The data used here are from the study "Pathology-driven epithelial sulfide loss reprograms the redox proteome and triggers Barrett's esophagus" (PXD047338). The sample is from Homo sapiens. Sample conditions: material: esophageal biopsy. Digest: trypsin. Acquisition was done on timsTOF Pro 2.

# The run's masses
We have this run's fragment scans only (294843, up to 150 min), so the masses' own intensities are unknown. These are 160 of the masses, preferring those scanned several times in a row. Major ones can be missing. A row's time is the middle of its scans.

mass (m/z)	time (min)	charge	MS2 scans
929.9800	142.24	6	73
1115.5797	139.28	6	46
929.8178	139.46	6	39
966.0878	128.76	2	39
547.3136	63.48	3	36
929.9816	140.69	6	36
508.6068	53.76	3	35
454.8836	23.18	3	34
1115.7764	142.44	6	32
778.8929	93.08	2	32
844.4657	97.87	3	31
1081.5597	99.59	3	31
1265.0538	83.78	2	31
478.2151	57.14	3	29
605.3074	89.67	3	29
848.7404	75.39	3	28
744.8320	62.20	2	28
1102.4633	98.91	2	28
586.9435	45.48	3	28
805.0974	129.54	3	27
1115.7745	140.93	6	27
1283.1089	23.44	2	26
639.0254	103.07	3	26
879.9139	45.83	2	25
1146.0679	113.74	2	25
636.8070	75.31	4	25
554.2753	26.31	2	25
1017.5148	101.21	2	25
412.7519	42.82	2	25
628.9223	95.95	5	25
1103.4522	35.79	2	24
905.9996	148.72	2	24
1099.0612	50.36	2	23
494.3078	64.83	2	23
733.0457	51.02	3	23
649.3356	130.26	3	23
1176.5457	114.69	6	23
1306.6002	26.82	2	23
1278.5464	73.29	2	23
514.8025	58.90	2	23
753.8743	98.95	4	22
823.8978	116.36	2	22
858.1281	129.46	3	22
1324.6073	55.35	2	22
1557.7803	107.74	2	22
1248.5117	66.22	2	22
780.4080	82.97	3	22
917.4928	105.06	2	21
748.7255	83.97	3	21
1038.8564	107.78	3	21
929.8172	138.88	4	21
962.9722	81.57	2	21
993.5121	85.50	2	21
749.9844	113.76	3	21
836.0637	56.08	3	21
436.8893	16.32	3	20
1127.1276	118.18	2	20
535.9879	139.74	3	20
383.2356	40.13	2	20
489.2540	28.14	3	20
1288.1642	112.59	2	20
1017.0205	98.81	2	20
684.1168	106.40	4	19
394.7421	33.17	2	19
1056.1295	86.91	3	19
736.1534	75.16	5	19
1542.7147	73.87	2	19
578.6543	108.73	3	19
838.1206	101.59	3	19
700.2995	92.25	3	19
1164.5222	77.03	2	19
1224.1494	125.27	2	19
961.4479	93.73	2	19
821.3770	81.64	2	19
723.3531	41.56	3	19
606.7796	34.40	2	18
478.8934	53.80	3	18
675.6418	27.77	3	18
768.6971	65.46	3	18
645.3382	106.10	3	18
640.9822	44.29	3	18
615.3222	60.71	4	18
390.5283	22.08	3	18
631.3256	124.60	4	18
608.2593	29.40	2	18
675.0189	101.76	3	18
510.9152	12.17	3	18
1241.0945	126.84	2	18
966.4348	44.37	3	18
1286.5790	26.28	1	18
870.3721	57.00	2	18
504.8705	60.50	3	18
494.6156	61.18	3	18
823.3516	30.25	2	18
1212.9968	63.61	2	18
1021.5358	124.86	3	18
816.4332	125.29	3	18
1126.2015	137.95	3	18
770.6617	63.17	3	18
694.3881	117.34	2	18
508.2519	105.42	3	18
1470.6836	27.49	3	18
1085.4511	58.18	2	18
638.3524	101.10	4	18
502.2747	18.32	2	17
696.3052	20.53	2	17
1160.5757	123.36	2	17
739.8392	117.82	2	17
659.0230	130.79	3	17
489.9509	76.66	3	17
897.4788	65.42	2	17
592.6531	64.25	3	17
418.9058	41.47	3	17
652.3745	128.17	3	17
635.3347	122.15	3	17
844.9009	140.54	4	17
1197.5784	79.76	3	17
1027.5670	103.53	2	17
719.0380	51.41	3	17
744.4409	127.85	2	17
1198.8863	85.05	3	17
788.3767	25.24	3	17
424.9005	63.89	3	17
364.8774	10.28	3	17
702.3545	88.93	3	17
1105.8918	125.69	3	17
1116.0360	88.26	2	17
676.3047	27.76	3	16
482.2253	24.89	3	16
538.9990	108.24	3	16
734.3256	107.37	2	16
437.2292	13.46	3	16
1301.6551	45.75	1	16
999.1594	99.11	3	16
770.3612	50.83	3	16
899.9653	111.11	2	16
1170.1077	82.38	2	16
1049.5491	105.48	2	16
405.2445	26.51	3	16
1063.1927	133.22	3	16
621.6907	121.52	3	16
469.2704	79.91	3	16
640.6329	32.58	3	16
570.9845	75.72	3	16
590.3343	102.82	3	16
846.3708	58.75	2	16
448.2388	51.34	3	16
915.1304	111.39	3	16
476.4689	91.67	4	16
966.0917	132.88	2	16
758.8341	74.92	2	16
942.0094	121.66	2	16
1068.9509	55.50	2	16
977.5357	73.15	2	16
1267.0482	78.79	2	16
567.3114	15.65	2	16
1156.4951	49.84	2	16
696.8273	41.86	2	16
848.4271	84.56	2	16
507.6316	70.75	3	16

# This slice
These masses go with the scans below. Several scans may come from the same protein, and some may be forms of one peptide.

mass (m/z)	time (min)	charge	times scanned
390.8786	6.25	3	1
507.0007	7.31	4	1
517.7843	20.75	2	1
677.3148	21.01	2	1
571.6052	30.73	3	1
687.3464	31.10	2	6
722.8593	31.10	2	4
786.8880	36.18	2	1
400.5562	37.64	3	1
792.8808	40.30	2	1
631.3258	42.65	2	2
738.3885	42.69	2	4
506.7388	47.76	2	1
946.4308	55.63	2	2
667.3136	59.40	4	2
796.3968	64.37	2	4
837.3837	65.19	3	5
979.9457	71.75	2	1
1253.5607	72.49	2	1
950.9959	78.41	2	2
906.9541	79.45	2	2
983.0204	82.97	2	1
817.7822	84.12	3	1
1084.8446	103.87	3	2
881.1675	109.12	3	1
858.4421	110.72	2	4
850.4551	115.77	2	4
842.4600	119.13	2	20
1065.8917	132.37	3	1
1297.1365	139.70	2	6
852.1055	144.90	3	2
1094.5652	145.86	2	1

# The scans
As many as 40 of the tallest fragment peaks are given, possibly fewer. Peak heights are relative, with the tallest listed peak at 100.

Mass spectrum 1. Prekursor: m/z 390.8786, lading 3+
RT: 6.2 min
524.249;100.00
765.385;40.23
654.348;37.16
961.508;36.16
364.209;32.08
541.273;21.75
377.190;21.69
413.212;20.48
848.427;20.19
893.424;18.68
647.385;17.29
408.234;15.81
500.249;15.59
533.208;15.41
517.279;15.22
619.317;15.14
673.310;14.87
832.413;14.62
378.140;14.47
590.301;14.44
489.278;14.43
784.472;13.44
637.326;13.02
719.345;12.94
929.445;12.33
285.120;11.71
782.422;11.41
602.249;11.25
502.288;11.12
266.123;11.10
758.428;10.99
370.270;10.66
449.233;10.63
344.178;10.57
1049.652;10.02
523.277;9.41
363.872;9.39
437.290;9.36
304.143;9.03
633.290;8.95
Fragment annotation:
m/z 413.212: y3
m/z 541.273: y4
m/z 654.348: y5
m/z 782.422: y6
m/z 929.445: y7
m/z 517.279: b4
m/z 758.428: b6
m/z 524.249: y4-NH3
m/z 637.326: y5-NH3
m/z 765.385: y6-NH3
m/z 500.249: b4-NH3
m/z 266.123: int(QH)
Possible identities:
1. KLM[Oxidation]QLQHEK [very strong]
From: Coiled-coil domain-containing protein 6 (CCDC6, Q16204)

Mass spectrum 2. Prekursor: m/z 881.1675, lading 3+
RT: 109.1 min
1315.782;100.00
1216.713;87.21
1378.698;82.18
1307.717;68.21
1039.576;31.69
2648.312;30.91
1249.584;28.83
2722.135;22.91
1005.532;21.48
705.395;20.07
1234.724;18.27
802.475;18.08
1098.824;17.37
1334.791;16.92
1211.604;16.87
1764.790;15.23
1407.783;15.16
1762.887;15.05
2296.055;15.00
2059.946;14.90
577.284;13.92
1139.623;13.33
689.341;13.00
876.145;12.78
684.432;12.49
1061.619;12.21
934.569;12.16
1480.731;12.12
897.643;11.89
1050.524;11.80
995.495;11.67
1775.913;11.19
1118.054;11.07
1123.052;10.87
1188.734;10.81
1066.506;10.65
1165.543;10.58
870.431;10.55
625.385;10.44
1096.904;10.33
Fragment annotation: nothing assigned
Possible identities: unassigned

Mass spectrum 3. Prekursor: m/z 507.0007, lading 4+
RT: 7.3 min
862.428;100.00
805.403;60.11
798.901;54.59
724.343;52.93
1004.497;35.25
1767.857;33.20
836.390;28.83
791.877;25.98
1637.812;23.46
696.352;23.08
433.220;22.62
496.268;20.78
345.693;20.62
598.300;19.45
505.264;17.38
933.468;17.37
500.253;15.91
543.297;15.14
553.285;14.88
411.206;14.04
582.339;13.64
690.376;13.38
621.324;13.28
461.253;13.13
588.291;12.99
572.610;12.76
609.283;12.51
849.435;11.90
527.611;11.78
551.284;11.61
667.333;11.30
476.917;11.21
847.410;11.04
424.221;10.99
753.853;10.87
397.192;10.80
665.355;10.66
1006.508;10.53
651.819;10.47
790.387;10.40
Fragment annotation:
m/z 505.264: y4
m/z 690.376: y6
m/z 345.693: y6^2
m/z 805.403: y7
m/z 862.428: y8
m/z 933.468: y9
m/z 1004.497: y10
m/z 551.284: y11^2
m/z 798.901: y17^2
m/z 1767.857: y20
m/z 790.387: y17-NH3^2
m/z 847.410: y19-NH3^2
Possible identities:
1. AEGGGGGGRPGAPAAGDGKTEQK [strong]
From: Heterogeneous nuclear ribonucleoprotein U (HNRNPU, Q00839)

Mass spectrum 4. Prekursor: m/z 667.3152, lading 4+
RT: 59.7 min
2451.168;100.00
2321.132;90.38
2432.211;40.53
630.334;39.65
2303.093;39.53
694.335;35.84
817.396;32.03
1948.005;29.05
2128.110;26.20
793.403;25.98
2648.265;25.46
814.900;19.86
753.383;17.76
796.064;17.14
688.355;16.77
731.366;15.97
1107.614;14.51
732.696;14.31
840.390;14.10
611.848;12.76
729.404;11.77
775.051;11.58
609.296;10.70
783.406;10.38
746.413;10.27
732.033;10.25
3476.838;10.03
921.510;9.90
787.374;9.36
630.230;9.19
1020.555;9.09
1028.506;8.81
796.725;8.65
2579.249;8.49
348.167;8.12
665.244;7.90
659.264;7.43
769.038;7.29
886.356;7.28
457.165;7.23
Fragment annotation:
m/z 694.335: y5
m/z 793.403: y6
m/z 921.510: y7
m/z 1020.555: y8
m/z 611.848: y10^2
m/z 1948.005: y16
m/z 688.355: y17^3
m/z 731.366: y18^3
m/z 2321.132: y19
m/z 817.396: y20^3
m/z 729.404: y6-CH4SO
m/z 2303.093: y19-H2O
m/z 457.165: b4-H2O
Possible identities:
1. DTEEEDFHVDQVTTVKVPM[Oxidation]M[Oxidation]KR [strong]
From: Alpha-1-antitrypsin (SERPINA1, P01009)

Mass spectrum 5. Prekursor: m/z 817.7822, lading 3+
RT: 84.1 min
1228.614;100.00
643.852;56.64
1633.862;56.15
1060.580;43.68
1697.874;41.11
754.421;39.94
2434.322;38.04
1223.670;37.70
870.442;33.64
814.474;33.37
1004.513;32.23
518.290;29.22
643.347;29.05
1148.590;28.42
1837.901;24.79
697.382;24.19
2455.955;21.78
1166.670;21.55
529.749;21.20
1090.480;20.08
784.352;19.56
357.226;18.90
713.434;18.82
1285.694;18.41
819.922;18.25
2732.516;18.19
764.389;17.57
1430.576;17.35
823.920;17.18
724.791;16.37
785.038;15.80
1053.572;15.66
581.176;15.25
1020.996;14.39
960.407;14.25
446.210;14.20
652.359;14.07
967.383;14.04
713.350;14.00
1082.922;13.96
Fragment annotation:
m/z 713.434: y7
m/z 814.474: y8
m/z 1060.580: y10
m/z 1285.694: y13
m/z 643.347: y13^2
m/z 754.421: b8
m/z 1053.572: b11
m/z 1166.670: b12
m/z 1223.670: b13
m/z 518.290: b11-H2O^2
m/z 652.359: b14-NH3^2
Possible identities:
1. RPASTAGLPTTLGPAM[Oxidation]VTPGVATIR [strong]
From: Protein MTSS 1 (MTSS1, O43312)

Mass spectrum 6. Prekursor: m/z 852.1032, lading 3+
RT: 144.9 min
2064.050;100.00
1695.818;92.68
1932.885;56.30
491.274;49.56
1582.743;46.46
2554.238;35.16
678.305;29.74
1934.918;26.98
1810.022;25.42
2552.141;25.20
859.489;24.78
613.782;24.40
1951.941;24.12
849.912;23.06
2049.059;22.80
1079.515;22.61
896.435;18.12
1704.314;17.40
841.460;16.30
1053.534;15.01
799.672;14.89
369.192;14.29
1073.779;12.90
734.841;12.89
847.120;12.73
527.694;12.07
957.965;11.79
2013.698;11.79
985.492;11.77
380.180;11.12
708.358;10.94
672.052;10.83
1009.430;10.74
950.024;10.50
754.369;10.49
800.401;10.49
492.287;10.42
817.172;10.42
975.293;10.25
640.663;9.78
Fragment annotation:
m/z 859.489: y8
m/z 613.782: b11^2
m/z 678.305: b12^2
m/z 734.841: b13^2
m/z 1582.743: b14
m/z 1695.818: b15
m/z 2064.050: b19
Possible identities:
1. HLEGLSEEAIM[Oxidation]ELNLPTGIPIVY [strong]
From: Phosphoglycerate mutase 1 (PGAM1, P18669)

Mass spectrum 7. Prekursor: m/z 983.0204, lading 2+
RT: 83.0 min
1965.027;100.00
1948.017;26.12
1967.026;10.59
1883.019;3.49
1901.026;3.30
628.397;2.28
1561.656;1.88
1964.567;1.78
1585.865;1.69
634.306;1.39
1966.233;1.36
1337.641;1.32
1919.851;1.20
Fragment annotation:
m/z 628.397: y6
m/z 1337.641: b12
m/z 1965.027: precursor
Possible identities:
1. QSYKGSPM[Oxidation]EISLPIALSK [weak]
From: Leukotriene A-4 hydrolase (LTA4H, P09960), if the peptide is right

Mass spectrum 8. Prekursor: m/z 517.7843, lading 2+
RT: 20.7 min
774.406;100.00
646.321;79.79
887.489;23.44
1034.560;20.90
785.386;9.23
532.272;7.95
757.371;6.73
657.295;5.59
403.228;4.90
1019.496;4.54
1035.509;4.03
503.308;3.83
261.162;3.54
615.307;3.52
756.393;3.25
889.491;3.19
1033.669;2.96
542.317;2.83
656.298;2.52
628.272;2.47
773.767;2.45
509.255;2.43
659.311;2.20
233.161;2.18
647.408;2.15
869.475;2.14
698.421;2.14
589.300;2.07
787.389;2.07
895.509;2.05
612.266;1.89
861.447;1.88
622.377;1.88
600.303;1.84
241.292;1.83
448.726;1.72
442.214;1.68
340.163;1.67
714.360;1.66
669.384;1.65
Fragment annotation:
m/z 403.228: y3
m/z 532.272: y4
m/z 646.321: y5
m/z 774.406: y6
m/z 887.489: y7
m/z 261.162: b2
m/z 756.393: y6-H2O
m/z 757.371: y6-NH3
m/z 869.475: y7-H2O
m/z 615.307: b5-NH3
m/z 233.161: a2
m/z 1034.560: precursor
Possible identities:
1. FLKNEVER [very strong]
From: Coiled-coil domain-containing protein 6 (CCDC6, Q16204)

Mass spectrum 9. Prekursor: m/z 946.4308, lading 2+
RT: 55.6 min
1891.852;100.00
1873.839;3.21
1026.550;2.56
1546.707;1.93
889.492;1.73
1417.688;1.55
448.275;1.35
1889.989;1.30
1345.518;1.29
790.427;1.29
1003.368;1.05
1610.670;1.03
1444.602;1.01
Fragment annotation:
m/z 448.275: y4
m/z 790.427: y7
m/z 889.492: y8
m/z 1026.550: y9
m/z 1417.688: y12
m/z 1003.368: b8
m/z 1345.518: b11
m/z 1444.602: b12
m/z 1891.852: precursor
Possible identities:
1. DTEEEDFHVDQVTTVK [strong]
From: Alpha-1-antitrypsin (SERPINA1, P01009)

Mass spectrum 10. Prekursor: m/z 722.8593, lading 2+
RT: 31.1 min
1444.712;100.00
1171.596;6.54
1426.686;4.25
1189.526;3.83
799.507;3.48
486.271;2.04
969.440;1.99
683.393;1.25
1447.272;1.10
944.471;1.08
Fragment annotation:
m/z 486.271: y9^2
m/z 1171.596: y11
m/z 683.393: y6-NH3
m/z 1444.712: precursor
Possible identities:
1. ASDAEGDVAALNRR [weak]
From: a variant or close relative of Tropomyosin alpha-4 chain (TPM4, P67936), if the peptide is right

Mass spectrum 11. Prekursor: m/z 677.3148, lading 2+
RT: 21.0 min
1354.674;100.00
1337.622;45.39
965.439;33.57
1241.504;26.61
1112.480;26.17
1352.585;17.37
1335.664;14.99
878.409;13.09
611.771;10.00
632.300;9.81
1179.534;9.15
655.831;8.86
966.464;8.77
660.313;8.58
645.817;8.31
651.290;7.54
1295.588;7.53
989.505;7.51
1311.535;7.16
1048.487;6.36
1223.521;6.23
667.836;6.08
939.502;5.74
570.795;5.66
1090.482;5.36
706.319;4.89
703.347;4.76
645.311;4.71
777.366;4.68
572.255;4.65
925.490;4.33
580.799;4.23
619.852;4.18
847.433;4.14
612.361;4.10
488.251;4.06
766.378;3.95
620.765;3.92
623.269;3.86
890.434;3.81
Fragment annotation:
m/z 488.251: y4
m/z 651.290: y5
m/z 878.409: y7
m/z 965.439: y8
m/z 1112.480: y9
m/z 620.765: y10^2
m/z 703.347: b6
m/z 1179.534: b10
m/z 1223.521: y10-NH3
m/z 611.771: y10-H2O^2
m/z 572.255: b5-H2O
m/z 1090.482: b9-H2O
m/z 645.311: precursor-CH4SO^2
Possible identities:
1. IQM[Oxidation]SNLM[Dioxidation]NQAR [strong]
From: V-type proton ATPase subunit E 1 (ATP6V1E1, P36543)

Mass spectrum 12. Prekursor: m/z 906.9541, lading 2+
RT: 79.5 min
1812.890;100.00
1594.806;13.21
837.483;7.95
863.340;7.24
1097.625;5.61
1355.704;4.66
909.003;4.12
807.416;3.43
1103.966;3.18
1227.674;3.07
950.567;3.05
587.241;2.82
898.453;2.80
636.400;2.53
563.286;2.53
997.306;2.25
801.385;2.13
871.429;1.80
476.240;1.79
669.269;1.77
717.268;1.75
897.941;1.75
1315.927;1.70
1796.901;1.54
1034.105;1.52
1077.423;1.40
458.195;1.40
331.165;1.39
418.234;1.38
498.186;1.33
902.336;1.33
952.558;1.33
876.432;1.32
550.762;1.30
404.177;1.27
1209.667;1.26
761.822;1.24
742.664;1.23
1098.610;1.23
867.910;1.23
Fragment annotation:
m/z 636.400: y5
m/z 837.483: y7
m/z 950.567: y8
m/z 1097.625: y9
m/z 1355.704: y11
m/z 871.429: y14^2
m/z 458.195: b4
m/z 587.241: b5
m/z 863.340: b7
m/z 1209.667: y10-NH3
m/z 1594.806: y13-H2O
m/z 897.941: precursor-H2O^2
m/z 898.453: precursor-NH3^2
m/z 1812.890: precursor
Possible identities:
1. AEQEEEFISNTLFKK [very strong]
From: Coiled-coil domain-containing protein 6 (CCDC6, Q16204)

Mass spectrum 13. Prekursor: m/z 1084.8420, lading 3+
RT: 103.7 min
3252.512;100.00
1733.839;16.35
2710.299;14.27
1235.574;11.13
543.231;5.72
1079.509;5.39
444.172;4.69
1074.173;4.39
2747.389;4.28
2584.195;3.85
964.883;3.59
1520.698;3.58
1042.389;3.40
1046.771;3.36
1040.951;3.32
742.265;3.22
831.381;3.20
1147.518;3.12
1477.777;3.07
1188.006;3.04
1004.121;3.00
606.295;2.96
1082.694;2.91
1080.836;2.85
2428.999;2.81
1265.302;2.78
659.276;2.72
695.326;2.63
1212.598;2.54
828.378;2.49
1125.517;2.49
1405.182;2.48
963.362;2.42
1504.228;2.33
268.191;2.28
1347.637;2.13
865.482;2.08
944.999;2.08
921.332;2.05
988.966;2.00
Fragment annotation:
m/z 1733.839: y16
m/z 2710.299: y24
m/z 1405.182: y25^2
m/z 444.172: b4
m/z 3252.512: precursor
Possible identities:
1. NDVDVQIDQESYLPEDIAGGVEIYN[Deamidated]GDRK [weak]
From: V-type proton ATPase subunit E 1 (ATP6V1E1, P36543), if the peptide is right

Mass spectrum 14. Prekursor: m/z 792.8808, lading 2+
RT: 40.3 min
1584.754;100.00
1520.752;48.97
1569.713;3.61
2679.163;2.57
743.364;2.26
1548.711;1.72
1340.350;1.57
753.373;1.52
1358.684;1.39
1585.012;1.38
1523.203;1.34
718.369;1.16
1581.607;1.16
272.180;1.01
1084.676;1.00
Fragment annotation:
m/z 1584.754: precursor
Possible identities:
1. YFNEM[Oxidation]SAQGLRPR [weak]
From: Coiled-coil domain-containing protein 6 (CCDC6, Q16204), if the peptide is right

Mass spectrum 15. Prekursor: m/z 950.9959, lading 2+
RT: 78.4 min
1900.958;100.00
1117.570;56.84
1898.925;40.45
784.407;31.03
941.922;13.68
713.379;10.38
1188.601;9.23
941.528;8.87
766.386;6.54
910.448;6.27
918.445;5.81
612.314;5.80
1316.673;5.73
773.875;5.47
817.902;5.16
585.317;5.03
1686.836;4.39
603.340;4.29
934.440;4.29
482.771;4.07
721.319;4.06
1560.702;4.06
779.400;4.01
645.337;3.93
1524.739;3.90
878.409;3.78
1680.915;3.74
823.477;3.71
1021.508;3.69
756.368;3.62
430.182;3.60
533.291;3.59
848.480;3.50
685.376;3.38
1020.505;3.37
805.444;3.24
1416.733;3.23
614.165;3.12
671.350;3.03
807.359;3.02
Fragment annotation:
m/z 533.291: y5
m/z 848.480: y8
m/z 1020.505: y10
m/z 1117.570: y11
m/z 1188.601: y12
m/z 1316.673: y13
m/z 773.875: y15^2
m/z 585.317: b6
m/z 713.379: b7
m/z 784.407: b8
m/z 1021.508: y10+i
Possible identities:
1. AGLLTEQAPGDTLTAVESK [strong]
From: Vacuolar protein sorting-associated protein 33B (VPS33B, Q9H267)

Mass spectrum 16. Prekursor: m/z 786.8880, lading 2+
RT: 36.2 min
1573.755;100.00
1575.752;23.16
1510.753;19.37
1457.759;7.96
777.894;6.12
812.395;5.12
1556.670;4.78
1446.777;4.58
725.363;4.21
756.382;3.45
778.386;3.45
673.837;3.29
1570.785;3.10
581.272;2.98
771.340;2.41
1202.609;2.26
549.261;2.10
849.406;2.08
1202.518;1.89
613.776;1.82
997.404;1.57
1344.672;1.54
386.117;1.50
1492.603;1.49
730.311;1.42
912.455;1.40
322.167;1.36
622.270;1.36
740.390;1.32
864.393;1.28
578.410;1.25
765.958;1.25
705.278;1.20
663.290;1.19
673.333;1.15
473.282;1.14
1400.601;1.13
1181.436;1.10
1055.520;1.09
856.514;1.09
Fragment annotation:
m/z 473.282: y4
m/z 725.363: y6
m/z 812.395: y7
m/z 1055.520: y9
m/z 1202.609: y10
m/z 1344.672: y12
m/z 1457.759: y13
m/z 777.894: precursor-H2O^2
m/z 778.386: precursor-NH3^2
Possible identities:
1. DLAAFDKSHDQAVR [strong]
From: Leukotriene A-4 hydrolase (LTA4H, P09960)

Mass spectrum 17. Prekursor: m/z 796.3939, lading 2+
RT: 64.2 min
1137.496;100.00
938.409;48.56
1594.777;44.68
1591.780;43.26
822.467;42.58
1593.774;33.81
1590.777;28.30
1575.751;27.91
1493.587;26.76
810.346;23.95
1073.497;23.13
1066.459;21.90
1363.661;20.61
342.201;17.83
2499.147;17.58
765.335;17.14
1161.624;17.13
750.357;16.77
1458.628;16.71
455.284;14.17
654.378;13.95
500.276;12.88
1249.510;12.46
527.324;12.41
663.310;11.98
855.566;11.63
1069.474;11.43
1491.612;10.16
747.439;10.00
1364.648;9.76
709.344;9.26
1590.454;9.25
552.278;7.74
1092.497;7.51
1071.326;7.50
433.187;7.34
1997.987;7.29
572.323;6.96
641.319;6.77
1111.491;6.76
Fragment annotation:
m/z 500.276: y4
m/z 663.310: y5
m/z 810.346: y6
m/z 938.409: y7
m/z 1066.459: y8
m/z 1137.496: y9
m/z 1363.661: y11
m/z 342.201: b3
m/z 455.284: b4
m/z 654.378: b6
m/z 1092.497: b9
m/z 1073.497: y9-CH4SO
m/z 1591.780: precursor
Possible identities:
1. LDLIAQQM[Oxidation]M[Dioxidation]PEVR [strong]
From: V-type proton ATPase subunit E 1 (ATP6V1E1, P36543)

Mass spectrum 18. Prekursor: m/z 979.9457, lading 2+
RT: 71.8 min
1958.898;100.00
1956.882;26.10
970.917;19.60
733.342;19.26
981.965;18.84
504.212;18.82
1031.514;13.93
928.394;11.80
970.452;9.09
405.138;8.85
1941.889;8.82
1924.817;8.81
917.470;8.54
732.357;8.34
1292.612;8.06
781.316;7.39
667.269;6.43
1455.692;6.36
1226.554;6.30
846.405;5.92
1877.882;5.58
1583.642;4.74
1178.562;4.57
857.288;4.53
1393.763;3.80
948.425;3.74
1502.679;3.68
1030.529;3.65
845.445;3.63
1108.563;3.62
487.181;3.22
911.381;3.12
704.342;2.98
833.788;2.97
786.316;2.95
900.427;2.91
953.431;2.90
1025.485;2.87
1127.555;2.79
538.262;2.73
Fragment annotation:
m/z 733.342: y6
m/z 917.470: y8
m/z 1031.514: y9
m/z 1178.562: y10
m/z 1292.612: y11
m/z 1455.692: y12
m/z 405.138: b3
m/z 504.212: b4
m/z 667.269: b5
m/z 781.316: b6
m/z 928.394: b7
m/z 1226.554: b10
m/z 900.427: y8-NH3
m/z 487.181: b4-NH3
m/z 1958.898: precursor
Possible identities:
1. M[Oxidation]QEVYNFNAINN[Deamidated]SEIR [weak]
2. M[Oxidation]QEVYNFNAIN[Deamidated]NSEIR [weak]
From: Leukotriene A-4 hydrolase (LTA4H, P09960), if the peptide is right

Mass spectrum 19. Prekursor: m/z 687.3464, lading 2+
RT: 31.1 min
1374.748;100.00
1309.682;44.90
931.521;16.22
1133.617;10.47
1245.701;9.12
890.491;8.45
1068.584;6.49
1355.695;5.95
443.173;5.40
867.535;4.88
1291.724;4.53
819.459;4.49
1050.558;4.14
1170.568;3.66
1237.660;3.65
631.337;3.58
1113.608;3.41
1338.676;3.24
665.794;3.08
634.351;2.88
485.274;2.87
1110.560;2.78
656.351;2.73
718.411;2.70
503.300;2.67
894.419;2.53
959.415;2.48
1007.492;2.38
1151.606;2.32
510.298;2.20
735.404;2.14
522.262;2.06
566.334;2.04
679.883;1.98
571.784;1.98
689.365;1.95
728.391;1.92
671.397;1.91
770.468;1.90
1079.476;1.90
Fragment annotation:
m/z 634.351: y6
m/z 735.404: y7
m/z 931.521: y9
m/z 1068.584: y10
m/z 443.173: b4
m/z 1170.568: b11
m/z 1050.558: y10-H2O
m/z 1007.492: b10-CH4SO
Possible identities:
1. ASM[Oxidation]HPVTAM[Oxidation]LVGK [strong]
From: Leukotriene A-4 hydrolase (LTA4H, P09960)

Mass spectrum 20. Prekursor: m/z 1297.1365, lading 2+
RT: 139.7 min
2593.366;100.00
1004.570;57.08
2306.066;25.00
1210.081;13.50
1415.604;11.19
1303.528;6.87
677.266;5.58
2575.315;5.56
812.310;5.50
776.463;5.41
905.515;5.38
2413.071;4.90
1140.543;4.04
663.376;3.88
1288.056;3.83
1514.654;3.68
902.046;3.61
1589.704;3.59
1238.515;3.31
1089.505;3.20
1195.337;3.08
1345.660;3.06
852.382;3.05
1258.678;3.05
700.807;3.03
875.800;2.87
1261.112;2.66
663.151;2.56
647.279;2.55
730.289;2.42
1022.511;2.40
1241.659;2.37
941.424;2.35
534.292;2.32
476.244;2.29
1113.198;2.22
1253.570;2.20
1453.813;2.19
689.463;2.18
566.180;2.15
Fragment annotation:
m/z 534.292: y5
m/z 1589.704: y14
m/z 663.376: b7
m/z 776.463: b8
m/z 905.515: b9
m/z 1004.570: b10
m/z 2306.066: b21
Possible identities:
1. LGPAPLNLEVPTYEFTSDDM[Oxidation]VIVG [strong]
From: Cytochrome b-c1 complex subunit Rieske, mitochondrial (UQCRFS1, P47985)

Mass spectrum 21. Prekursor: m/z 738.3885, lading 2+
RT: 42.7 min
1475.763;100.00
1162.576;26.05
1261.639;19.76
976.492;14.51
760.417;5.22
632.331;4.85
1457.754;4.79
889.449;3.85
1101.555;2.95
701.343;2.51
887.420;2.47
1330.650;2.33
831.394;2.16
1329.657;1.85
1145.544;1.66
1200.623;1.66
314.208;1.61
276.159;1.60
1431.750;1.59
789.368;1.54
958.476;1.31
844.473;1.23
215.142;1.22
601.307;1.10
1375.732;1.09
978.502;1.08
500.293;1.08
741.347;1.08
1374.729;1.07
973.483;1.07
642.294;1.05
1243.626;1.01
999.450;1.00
Fragment annotation:
m/z 276.159: y2
m/z 632.331: y5
m/z 760.417: y6
m/z 889.449: y7
m/z 976.492: y8
m/z 1162.576: y9
m/z 1261.639: y10
m/z 1374.729: y11
m/z 215.142: b2
m/z 314.208: b3
m/z 500.293: b4
m/z 844.473: b7
m/z 973.483: b8
m/z 1101.555: b9
m/z 1200.623: b10
m/z 1329.657: b11
m/z 958.476: y8-H2O
m/z 1145.544: y9-NH3
m/z 1243.626: y10-H2O
m/z 1330.650: b11+i
m/z 1375.732: y11+i
Possible identities:
1. TLVWSEKEQVEK [very strong]
From: Leukotriene A-4 hydrolase (LTA4H, P09960)

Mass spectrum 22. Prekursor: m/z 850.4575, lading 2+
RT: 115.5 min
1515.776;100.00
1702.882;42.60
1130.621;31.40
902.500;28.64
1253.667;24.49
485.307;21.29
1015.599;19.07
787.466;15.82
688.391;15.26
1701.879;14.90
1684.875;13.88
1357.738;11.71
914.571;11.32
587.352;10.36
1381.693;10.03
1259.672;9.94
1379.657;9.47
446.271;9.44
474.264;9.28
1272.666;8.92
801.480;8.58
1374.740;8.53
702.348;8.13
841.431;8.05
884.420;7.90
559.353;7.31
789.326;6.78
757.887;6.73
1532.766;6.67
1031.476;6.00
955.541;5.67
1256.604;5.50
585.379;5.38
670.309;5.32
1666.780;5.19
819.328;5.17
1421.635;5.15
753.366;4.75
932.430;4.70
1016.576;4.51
Fragment annotation:
m/z 485.307: y4
m/z 955.541: y8
m/z 1515.776: y12
m/z 1253.667: y10-H2O
m/z 819.328: int(PFW[Oxidation]NEE)
Possible identities:
1. ALPFW[Oxidation]NEEIVPQIK [very weak]
From: Phosphoglycerate mutase 1 (PGAM1, P18669) (or a close relative), if the peptide is right

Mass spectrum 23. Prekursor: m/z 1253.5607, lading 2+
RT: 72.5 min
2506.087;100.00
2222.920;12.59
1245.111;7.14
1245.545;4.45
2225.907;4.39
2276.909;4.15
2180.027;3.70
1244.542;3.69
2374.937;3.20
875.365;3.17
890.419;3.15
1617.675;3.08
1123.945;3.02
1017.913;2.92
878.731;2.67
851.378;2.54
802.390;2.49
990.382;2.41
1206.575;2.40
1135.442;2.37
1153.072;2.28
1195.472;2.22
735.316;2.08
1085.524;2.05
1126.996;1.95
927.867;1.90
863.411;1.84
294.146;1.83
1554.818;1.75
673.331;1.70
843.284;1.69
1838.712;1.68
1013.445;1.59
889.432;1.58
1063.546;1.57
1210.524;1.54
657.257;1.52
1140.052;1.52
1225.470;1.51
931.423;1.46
Fragment annotation:
m/z 294.146: y2
m/z 657.257: y5
m/z 875.365: y7
m/z 990.382: y8
m/z 1617.675: y14
m/z 802.390: b8
m/z 889.432: b9
m/z 1244.542: precursor-H2O^2
m/z 2506.087: precursor
Possible identities:
1. ASSQVLSESPSQDSLDAFM[Oxidation]SEM[Oxidation]K [strong]
From: Kanadaptin (SLC4A1AP, Q9BWU0)

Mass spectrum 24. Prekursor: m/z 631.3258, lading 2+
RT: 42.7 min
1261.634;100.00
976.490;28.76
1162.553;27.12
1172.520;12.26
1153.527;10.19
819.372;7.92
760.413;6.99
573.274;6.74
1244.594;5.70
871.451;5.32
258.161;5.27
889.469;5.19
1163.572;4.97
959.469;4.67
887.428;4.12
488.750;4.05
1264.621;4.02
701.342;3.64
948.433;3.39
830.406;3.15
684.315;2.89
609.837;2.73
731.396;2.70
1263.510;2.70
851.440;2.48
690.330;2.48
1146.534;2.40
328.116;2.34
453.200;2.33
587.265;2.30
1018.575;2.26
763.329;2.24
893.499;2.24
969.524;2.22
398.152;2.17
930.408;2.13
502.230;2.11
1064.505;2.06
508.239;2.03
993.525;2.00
Compared with scan 21, this peptide measures about 214.13 Da lighter. The peaks in common include that scan's y6, y7, y8 and y9. Moved by the same mass: that scan's b9 to 887.428 (b7 here).
Fragment annotation:
m/z 760.413: y6
m/z 889.469: y7
m/z 976.490: y8
m/z 488.750: y8^2
m/z 1162.553: y9
m/z 502.230: b4
m/z 887.428: b7
m/z 871.451: y7-H2O
m/z 959.469: y8-NH3
m/z 573.274: y9-NH3^2
m/z 258.161: a2
m/z 1261.634: precursor
Possible identities:
1. VWSEKEQVEK [very strong]
From: Leukotriene A-4 hydrolase (LTA4H, P09960)

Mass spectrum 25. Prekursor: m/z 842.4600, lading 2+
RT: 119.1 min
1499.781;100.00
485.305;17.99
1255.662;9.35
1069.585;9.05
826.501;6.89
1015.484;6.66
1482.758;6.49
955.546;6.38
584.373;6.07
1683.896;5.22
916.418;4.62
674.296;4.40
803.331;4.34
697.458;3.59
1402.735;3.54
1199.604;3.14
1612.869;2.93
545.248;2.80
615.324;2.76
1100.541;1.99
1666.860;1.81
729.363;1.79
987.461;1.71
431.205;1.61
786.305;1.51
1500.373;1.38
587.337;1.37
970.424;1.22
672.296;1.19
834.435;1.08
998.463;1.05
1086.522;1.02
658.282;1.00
Fragment annotation:
m/z 485.305: y4
m/z 584.373: y5
m/z 697.458: y6
m/z 826.501: y7
m/z 955.546: y8
m/z 1069.585: y9
m/z 1255.662: y10
m/z 1402.735: y11
m/z 1499.781: y12
m/z 1612.869: y13
m/z 615.324: b5
m/z 729.363: b6
m/z 987.461: b8
m/z 1100.541: b9
m/z 1199.604: b10
m/z 1482.758: y12-NH3
m/z 970.424: b8-NH3
m/z 1683.896: precursor
m/z 431.205: int(PFW)
m/z 545.248: int(PFWN)
m/z 803.331: int(PFWNEE)
Possible identities:
1. ALPFWNEEIVPQIK [very strong]
From: Phosphoglycerate mutase 1 (PGAM1, P18669) (or a close relative)

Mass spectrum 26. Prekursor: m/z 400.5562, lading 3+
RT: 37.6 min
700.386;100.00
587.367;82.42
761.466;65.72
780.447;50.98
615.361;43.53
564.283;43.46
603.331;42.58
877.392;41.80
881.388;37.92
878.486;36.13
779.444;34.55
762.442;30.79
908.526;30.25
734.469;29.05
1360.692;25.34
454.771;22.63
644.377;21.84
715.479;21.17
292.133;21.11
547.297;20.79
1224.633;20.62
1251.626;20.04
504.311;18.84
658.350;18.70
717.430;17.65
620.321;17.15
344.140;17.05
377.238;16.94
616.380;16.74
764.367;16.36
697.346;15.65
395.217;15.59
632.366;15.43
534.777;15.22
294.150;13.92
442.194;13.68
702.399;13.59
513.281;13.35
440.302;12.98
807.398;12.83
Fragment annotation:
m/z 504.311: y4
m/z 761.466: y6
m/z 908.526: y7
m/z 454.771: y7^2
m/z 292.133: b2
Possible identities:
1. M[Dioxidation]KFTRPLFK [very weak]
From: Leukotriene A-4 hydrolase (LTA4H, P09960), if the peptide is right

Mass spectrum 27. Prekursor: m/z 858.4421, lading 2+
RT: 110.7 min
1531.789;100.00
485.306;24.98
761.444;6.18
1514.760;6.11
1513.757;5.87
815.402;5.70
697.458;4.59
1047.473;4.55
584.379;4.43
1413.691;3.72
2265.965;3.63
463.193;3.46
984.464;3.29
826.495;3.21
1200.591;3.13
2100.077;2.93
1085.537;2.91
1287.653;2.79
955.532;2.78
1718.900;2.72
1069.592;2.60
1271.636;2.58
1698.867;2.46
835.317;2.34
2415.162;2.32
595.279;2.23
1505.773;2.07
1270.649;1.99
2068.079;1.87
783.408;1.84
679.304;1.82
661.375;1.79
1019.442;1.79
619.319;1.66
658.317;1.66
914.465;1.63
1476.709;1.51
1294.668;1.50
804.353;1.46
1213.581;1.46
Against scan 25, this peptide measures about 31.96 Da heavier. Shared peaks include that scan's y4, y5, y6, y7, y8 and y9. Moved by the same mass: scan 25's b8 to 1019.442, y10 to 1287.653.
Fragment annotation:
m/z 485.306: y4
m/z 584.379: y5
m/z 697.458: y6
m/z 826.495: y7
m/z 955.532: y8
m/z 1069.592: y9
m/z 1287.653: y10
m/z 1531.789: y12
m/z 1019.442: b8
m/z 1270.649: y10-NH3
m/z 1513.757: y12-H2O
m/z 1514.760: y12-NH3
m/z 1213.581: b10-H2O
m/z 463.193: int(PFW[Dioxidation])
m/z 835.317: int(PFW[Dioxidation]NEE)
Possible identities:
1. ALPFW[Dioxidation]NEEIVPQIK [strong]
From: Phosphoglycerate mutase 1 (PGAM1, P18669) (or a close relative)

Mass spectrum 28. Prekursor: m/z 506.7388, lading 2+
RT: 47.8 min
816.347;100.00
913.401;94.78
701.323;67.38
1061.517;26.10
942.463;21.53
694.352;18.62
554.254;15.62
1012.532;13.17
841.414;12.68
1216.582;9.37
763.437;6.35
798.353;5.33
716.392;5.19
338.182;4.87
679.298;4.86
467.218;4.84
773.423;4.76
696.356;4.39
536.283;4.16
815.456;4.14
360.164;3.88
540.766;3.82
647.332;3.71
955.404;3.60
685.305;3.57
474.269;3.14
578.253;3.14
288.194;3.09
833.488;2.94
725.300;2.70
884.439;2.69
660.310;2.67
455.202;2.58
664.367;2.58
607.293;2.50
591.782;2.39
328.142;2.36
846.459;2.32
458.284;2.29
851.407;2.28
Fragment annotation:
m/z 338.182: y2
m/z 467.218: y3
m/z 554.254: y4
m/z 701.323: y5
m/z 816.347: y6
m/z 913.401: y7
Possible identities:
1. VPDFSEYR [very strong]
From: Cytochrome b-c1 complex subunit Rieske, mitochondrial (UQCRFS1, P47985) (or a close relative)

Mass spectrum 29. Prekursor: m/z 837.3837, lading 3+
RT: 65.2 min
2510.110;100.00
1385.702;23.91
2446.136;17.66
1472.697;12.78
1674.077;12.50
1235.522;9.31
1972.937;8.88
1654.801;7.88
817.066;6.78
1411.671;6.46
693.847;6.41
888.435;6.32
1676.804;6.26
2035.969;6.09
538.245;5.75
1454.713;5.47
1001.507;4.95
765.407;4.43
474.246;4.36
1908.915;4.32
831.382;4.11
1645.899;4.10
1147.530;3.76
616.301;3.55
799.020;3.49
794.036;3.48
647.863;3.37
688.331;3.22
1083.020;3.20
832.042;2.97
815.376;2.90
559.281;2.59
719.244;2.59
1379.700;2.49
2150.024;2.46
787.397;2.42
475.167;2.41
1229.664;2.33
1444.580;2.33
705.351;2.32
Fragment annotation:
m/z 538.245: y4
m/z 765.407: y6
m/z 2035.969: y17
m/z 1083.020: y18^2
m/z 1147.530: y19^2
m/z 475.167: b4
m/z 719.244: b6
m/z 1444.580: b12
m/z 1972.937: b17
m/z 831.382: precursor-H2O^3
Possible identities:
1. DTEEEDFHVDQVTTVKVPM[Oxidation]M[Oxidation]K [strong]
From: Alpha-1-antitrypsin (SERPINA1, P01009)

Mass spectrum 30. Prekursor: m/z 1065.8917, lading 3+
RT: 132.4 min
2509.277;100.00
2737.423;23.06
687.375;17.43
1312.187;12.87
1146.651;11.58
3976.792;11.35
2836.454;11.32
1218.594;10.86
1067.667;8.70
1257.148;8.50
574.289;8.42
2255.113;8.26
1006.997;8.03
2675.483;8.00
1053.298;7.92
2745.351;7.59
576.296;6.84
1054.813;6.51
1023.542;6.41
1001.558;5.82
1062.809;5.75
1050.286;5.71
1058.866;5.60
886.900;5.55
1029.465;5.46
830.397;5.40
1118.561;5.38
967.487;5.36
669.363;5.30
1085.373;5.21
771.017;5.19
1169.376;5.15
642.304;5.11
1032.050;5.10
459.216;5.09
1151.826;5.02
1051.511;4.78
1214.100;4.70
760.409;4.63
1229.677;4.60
Fragment annotation:
m/z 2509.277: y24
m/z 2836.454: y27
m/z 574.289: b5
m/z 687.375: b6
m/z 669.363: b6-H2O
m/z 2255.113: b22-NH3
m/z 2745.351: b26-NH3
Possible identities:
1. M[Oxidation]VLVDLPGVINTVTSGM[Oxidation]APDTKETIFSISK [weak]
From: Dynamin-like GTPase OPA1, mitochondrial (OPA1, O60313), if the peptide is right

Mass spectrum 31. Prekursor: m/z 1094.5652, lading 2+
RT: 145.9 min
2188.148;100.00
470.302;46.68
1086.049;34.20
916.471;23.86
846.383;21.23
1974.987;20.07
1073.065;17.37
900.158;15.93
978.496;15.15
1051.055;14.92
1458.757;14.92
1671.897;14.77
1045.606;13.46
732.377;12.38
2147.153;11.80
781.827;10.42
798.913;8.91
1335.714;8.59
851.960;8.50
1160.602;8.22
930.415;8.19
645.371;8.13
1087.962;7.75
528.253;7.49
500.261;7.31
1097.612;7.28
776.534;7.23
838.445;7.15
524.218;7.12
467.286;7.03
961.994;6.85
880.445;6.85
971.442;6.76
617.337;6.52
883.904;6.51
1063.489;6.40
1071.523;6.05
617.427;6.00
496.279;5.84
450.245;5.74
Fragment annotation: nothing assigned
Possible identities: unknown

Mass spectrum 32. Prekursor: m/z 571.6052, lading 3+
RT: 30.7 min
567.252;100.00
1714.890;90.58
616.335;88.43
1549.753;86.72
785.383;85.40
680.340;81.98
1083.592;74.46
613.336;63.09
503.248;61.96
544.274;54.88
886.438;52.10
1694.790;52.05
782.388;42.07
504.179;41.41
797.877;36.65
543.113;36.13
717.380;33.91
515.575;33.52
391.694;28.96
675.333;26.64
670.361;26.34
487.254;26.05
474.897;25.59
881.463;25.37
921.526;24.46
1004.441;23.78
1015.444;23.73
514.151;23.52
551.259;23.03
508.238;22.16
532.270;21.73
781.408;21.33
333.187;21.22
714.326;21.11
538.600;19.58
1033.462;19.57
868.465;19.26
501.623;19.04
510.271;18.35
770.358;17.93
Fragment annotation:
m/z 333.187: y3
m/z 567.252: y5
m/z 680.340: y6
m/z 613.336: b7
m/z 670.361: b8
m/z 785.383: b9
m/z 1033.462: b11
m/z 616.335: y6-CH4SO
m/z 717.380: y7-CH4SO
m/z 1015.444: b11-H2O
m/z 508.238: b11-H2O^2
Possible identities:
1. RAGLGSAGDM[Oxidation]TLSM[Oxidation]TGR [strong]
From: Coiled-coil domain-containing protein 9 (CCDC9, Q9Y3X0)

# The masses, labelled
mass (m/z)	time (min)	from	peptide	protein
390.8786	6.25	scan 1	KLM[Oxidation]QLQHEK	CCDC6
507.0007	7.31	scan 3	AEGGGGGGRPGAPAAGDGKTEQK	HNRNPU
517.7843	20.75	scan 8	FLKNEVER	CCDC6
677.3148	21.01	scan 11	IQM[Oxidation]SNLM[Dioxidation]NQAR	ATP6V1E1
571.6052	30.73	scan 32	RAGLGSAGDM[Oxidation]TLSM[Oxidation]TGR	CCDC9
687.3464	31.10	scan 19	ASM[Oxidation]HPVTAM[Oxidation]LVGK	LTA4H
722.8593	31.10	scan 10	ASDAEGDVAALNRR (uncertain)	a variant or close relative of TPM4, if the peptide is right
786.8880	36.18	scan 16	DLAAFDKSHDQAVR	LTA4H
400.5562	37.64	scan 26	M[Dioxidation]KFTRPLFK (only a guess)	LTA4H, if the peptide is right
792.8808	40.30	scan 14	YFNEM[Oxidation]SAQGLRPR (uncertain)	CCDC6, if the peptide is right
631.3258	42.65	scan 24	VWSEKEQVEK	LTA4H
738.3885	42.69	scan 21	TLVWSEKEQVEK	LTA4H
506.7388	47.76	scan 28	VPDFSEYR	UQCRFS1 (or a close relative)
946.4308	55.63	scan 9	DTEEEDFHVDQVTTVK	SERPINA1
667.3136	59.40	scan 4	DTEEEDFHVDQVTTVKVPM[Oxidation]M[Oxidation]KR	SERPINA1
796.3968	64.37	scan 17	LDLIAQQM[Oxidation]M[Dioxidation]PEVR	ATP6V1E1
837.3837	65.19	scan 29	DTEEEDFHVDQVTTVKVPM[Oxidation]M[Oxidation]K	SERPINA1
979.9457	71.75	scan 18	M[Oxidation]QEVYNFNAINN[Deamidated]SEIR (only a guess)	LTA4H, if the peptide is right
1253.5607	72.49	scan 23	ASSQVLSESPSQDSLDAFM[Oxidation]SEM[Oxidation]K	SLC4A1AP
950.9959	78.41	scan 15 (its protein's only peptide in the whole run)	AGLLTEQAPGDTLTAVESK	VPS33B (rests on one peptide)
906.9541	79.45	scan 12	AEQEEEFISNTLFKK	CCDC6
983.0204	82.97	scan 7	QSYKGSPM[Oxidation]EISLPIALSK (uncertain)	LTA4H, if the peptide is right
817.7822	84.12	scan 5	RPASTAGLPTTLGPAM[Oxidation]VTPGVATIR	MTSS1
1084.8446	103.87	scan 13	NDVDVQIDQESYLPEDIAGGVEIYN[Deamidated]GDRK (only a guess)	ATP6V1E1, if the peptide is right
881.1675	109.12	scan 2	unlabelled	-
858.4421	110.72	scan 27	ALPFW[Dioxidation]NEEIVPQIK	PGAM1 (or a close relative)
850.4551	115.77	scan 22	ALPFW[Oxidation]NEEIVPQIK (only a guess)	PGAM1 (or a close relative), if the peptide is right
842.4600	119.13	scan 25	ALPFWNEEIVPQIK	PGAM1 (or a close relative)
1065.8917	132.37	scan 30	M[Oxidation]VLVDLPGVINTVTSGM[Oxidation]APDTKETIFSISK (uncertain)	OPA1, if the peptide is right
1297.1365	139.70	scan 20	LGPAPLNLEVPTYEFTSDDM[Oxidation]VIVG	UQCRFS1
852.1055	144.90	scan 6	HLEGLSEEAIM[Oxidation]ELNLPTGIPIVY	PGAM1
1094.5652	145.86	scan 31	unlabelled	-

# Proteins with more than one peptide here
- Scans 1, 8 and 12: 3 peptides of Coiled-coil domain-containing protein 6 (CCDC6, Q16204). These scans cover residues 105-119, 148-156 and 264-271 of its 474 residues. Scan 14 may belong here too.
- Scans 4, 9 and 29: 3 peptides of Alpha-1-antitrypsin (SERPINA1, P01009). These scans cover residues 226-247 of its 418 residues.
- Scans 6, 25 and 27: 2 peptides of Phosphoglycerate mutase 1 (PGAM1, P18669). These scans cover residues 163-176 and 196-218 of its 254 residues. 1 of the peptides could also come from a close relative. Scan 22 may belong here too.
- Scans 11 and 17: 2 peptides of V-type proton ATPase subunit E 1 (ATP6V1E1, P36543). These scans cover residues 70-80 and 200-212 of its 226 residues. Scan 13 may belong here too.
- Scans 16, 19, 21 and 24: 4 peptides of Leukotriene A-4 hydrolase (LTA4H, P09960). These scans cover residues 219-230, 574-587 and 594-606 of its 611 residues. Scans 7, 18 and 26 may belong here too.
- Scans 20 and 28: 2 peptides of Cytochrome b-c1 complex subunit Rieske, mitochondrial (UQCRFS1, P47985). These scans cover residues 85-92 and 251-274 of its 274 residues. 1 of the peptides could also come from a close relative.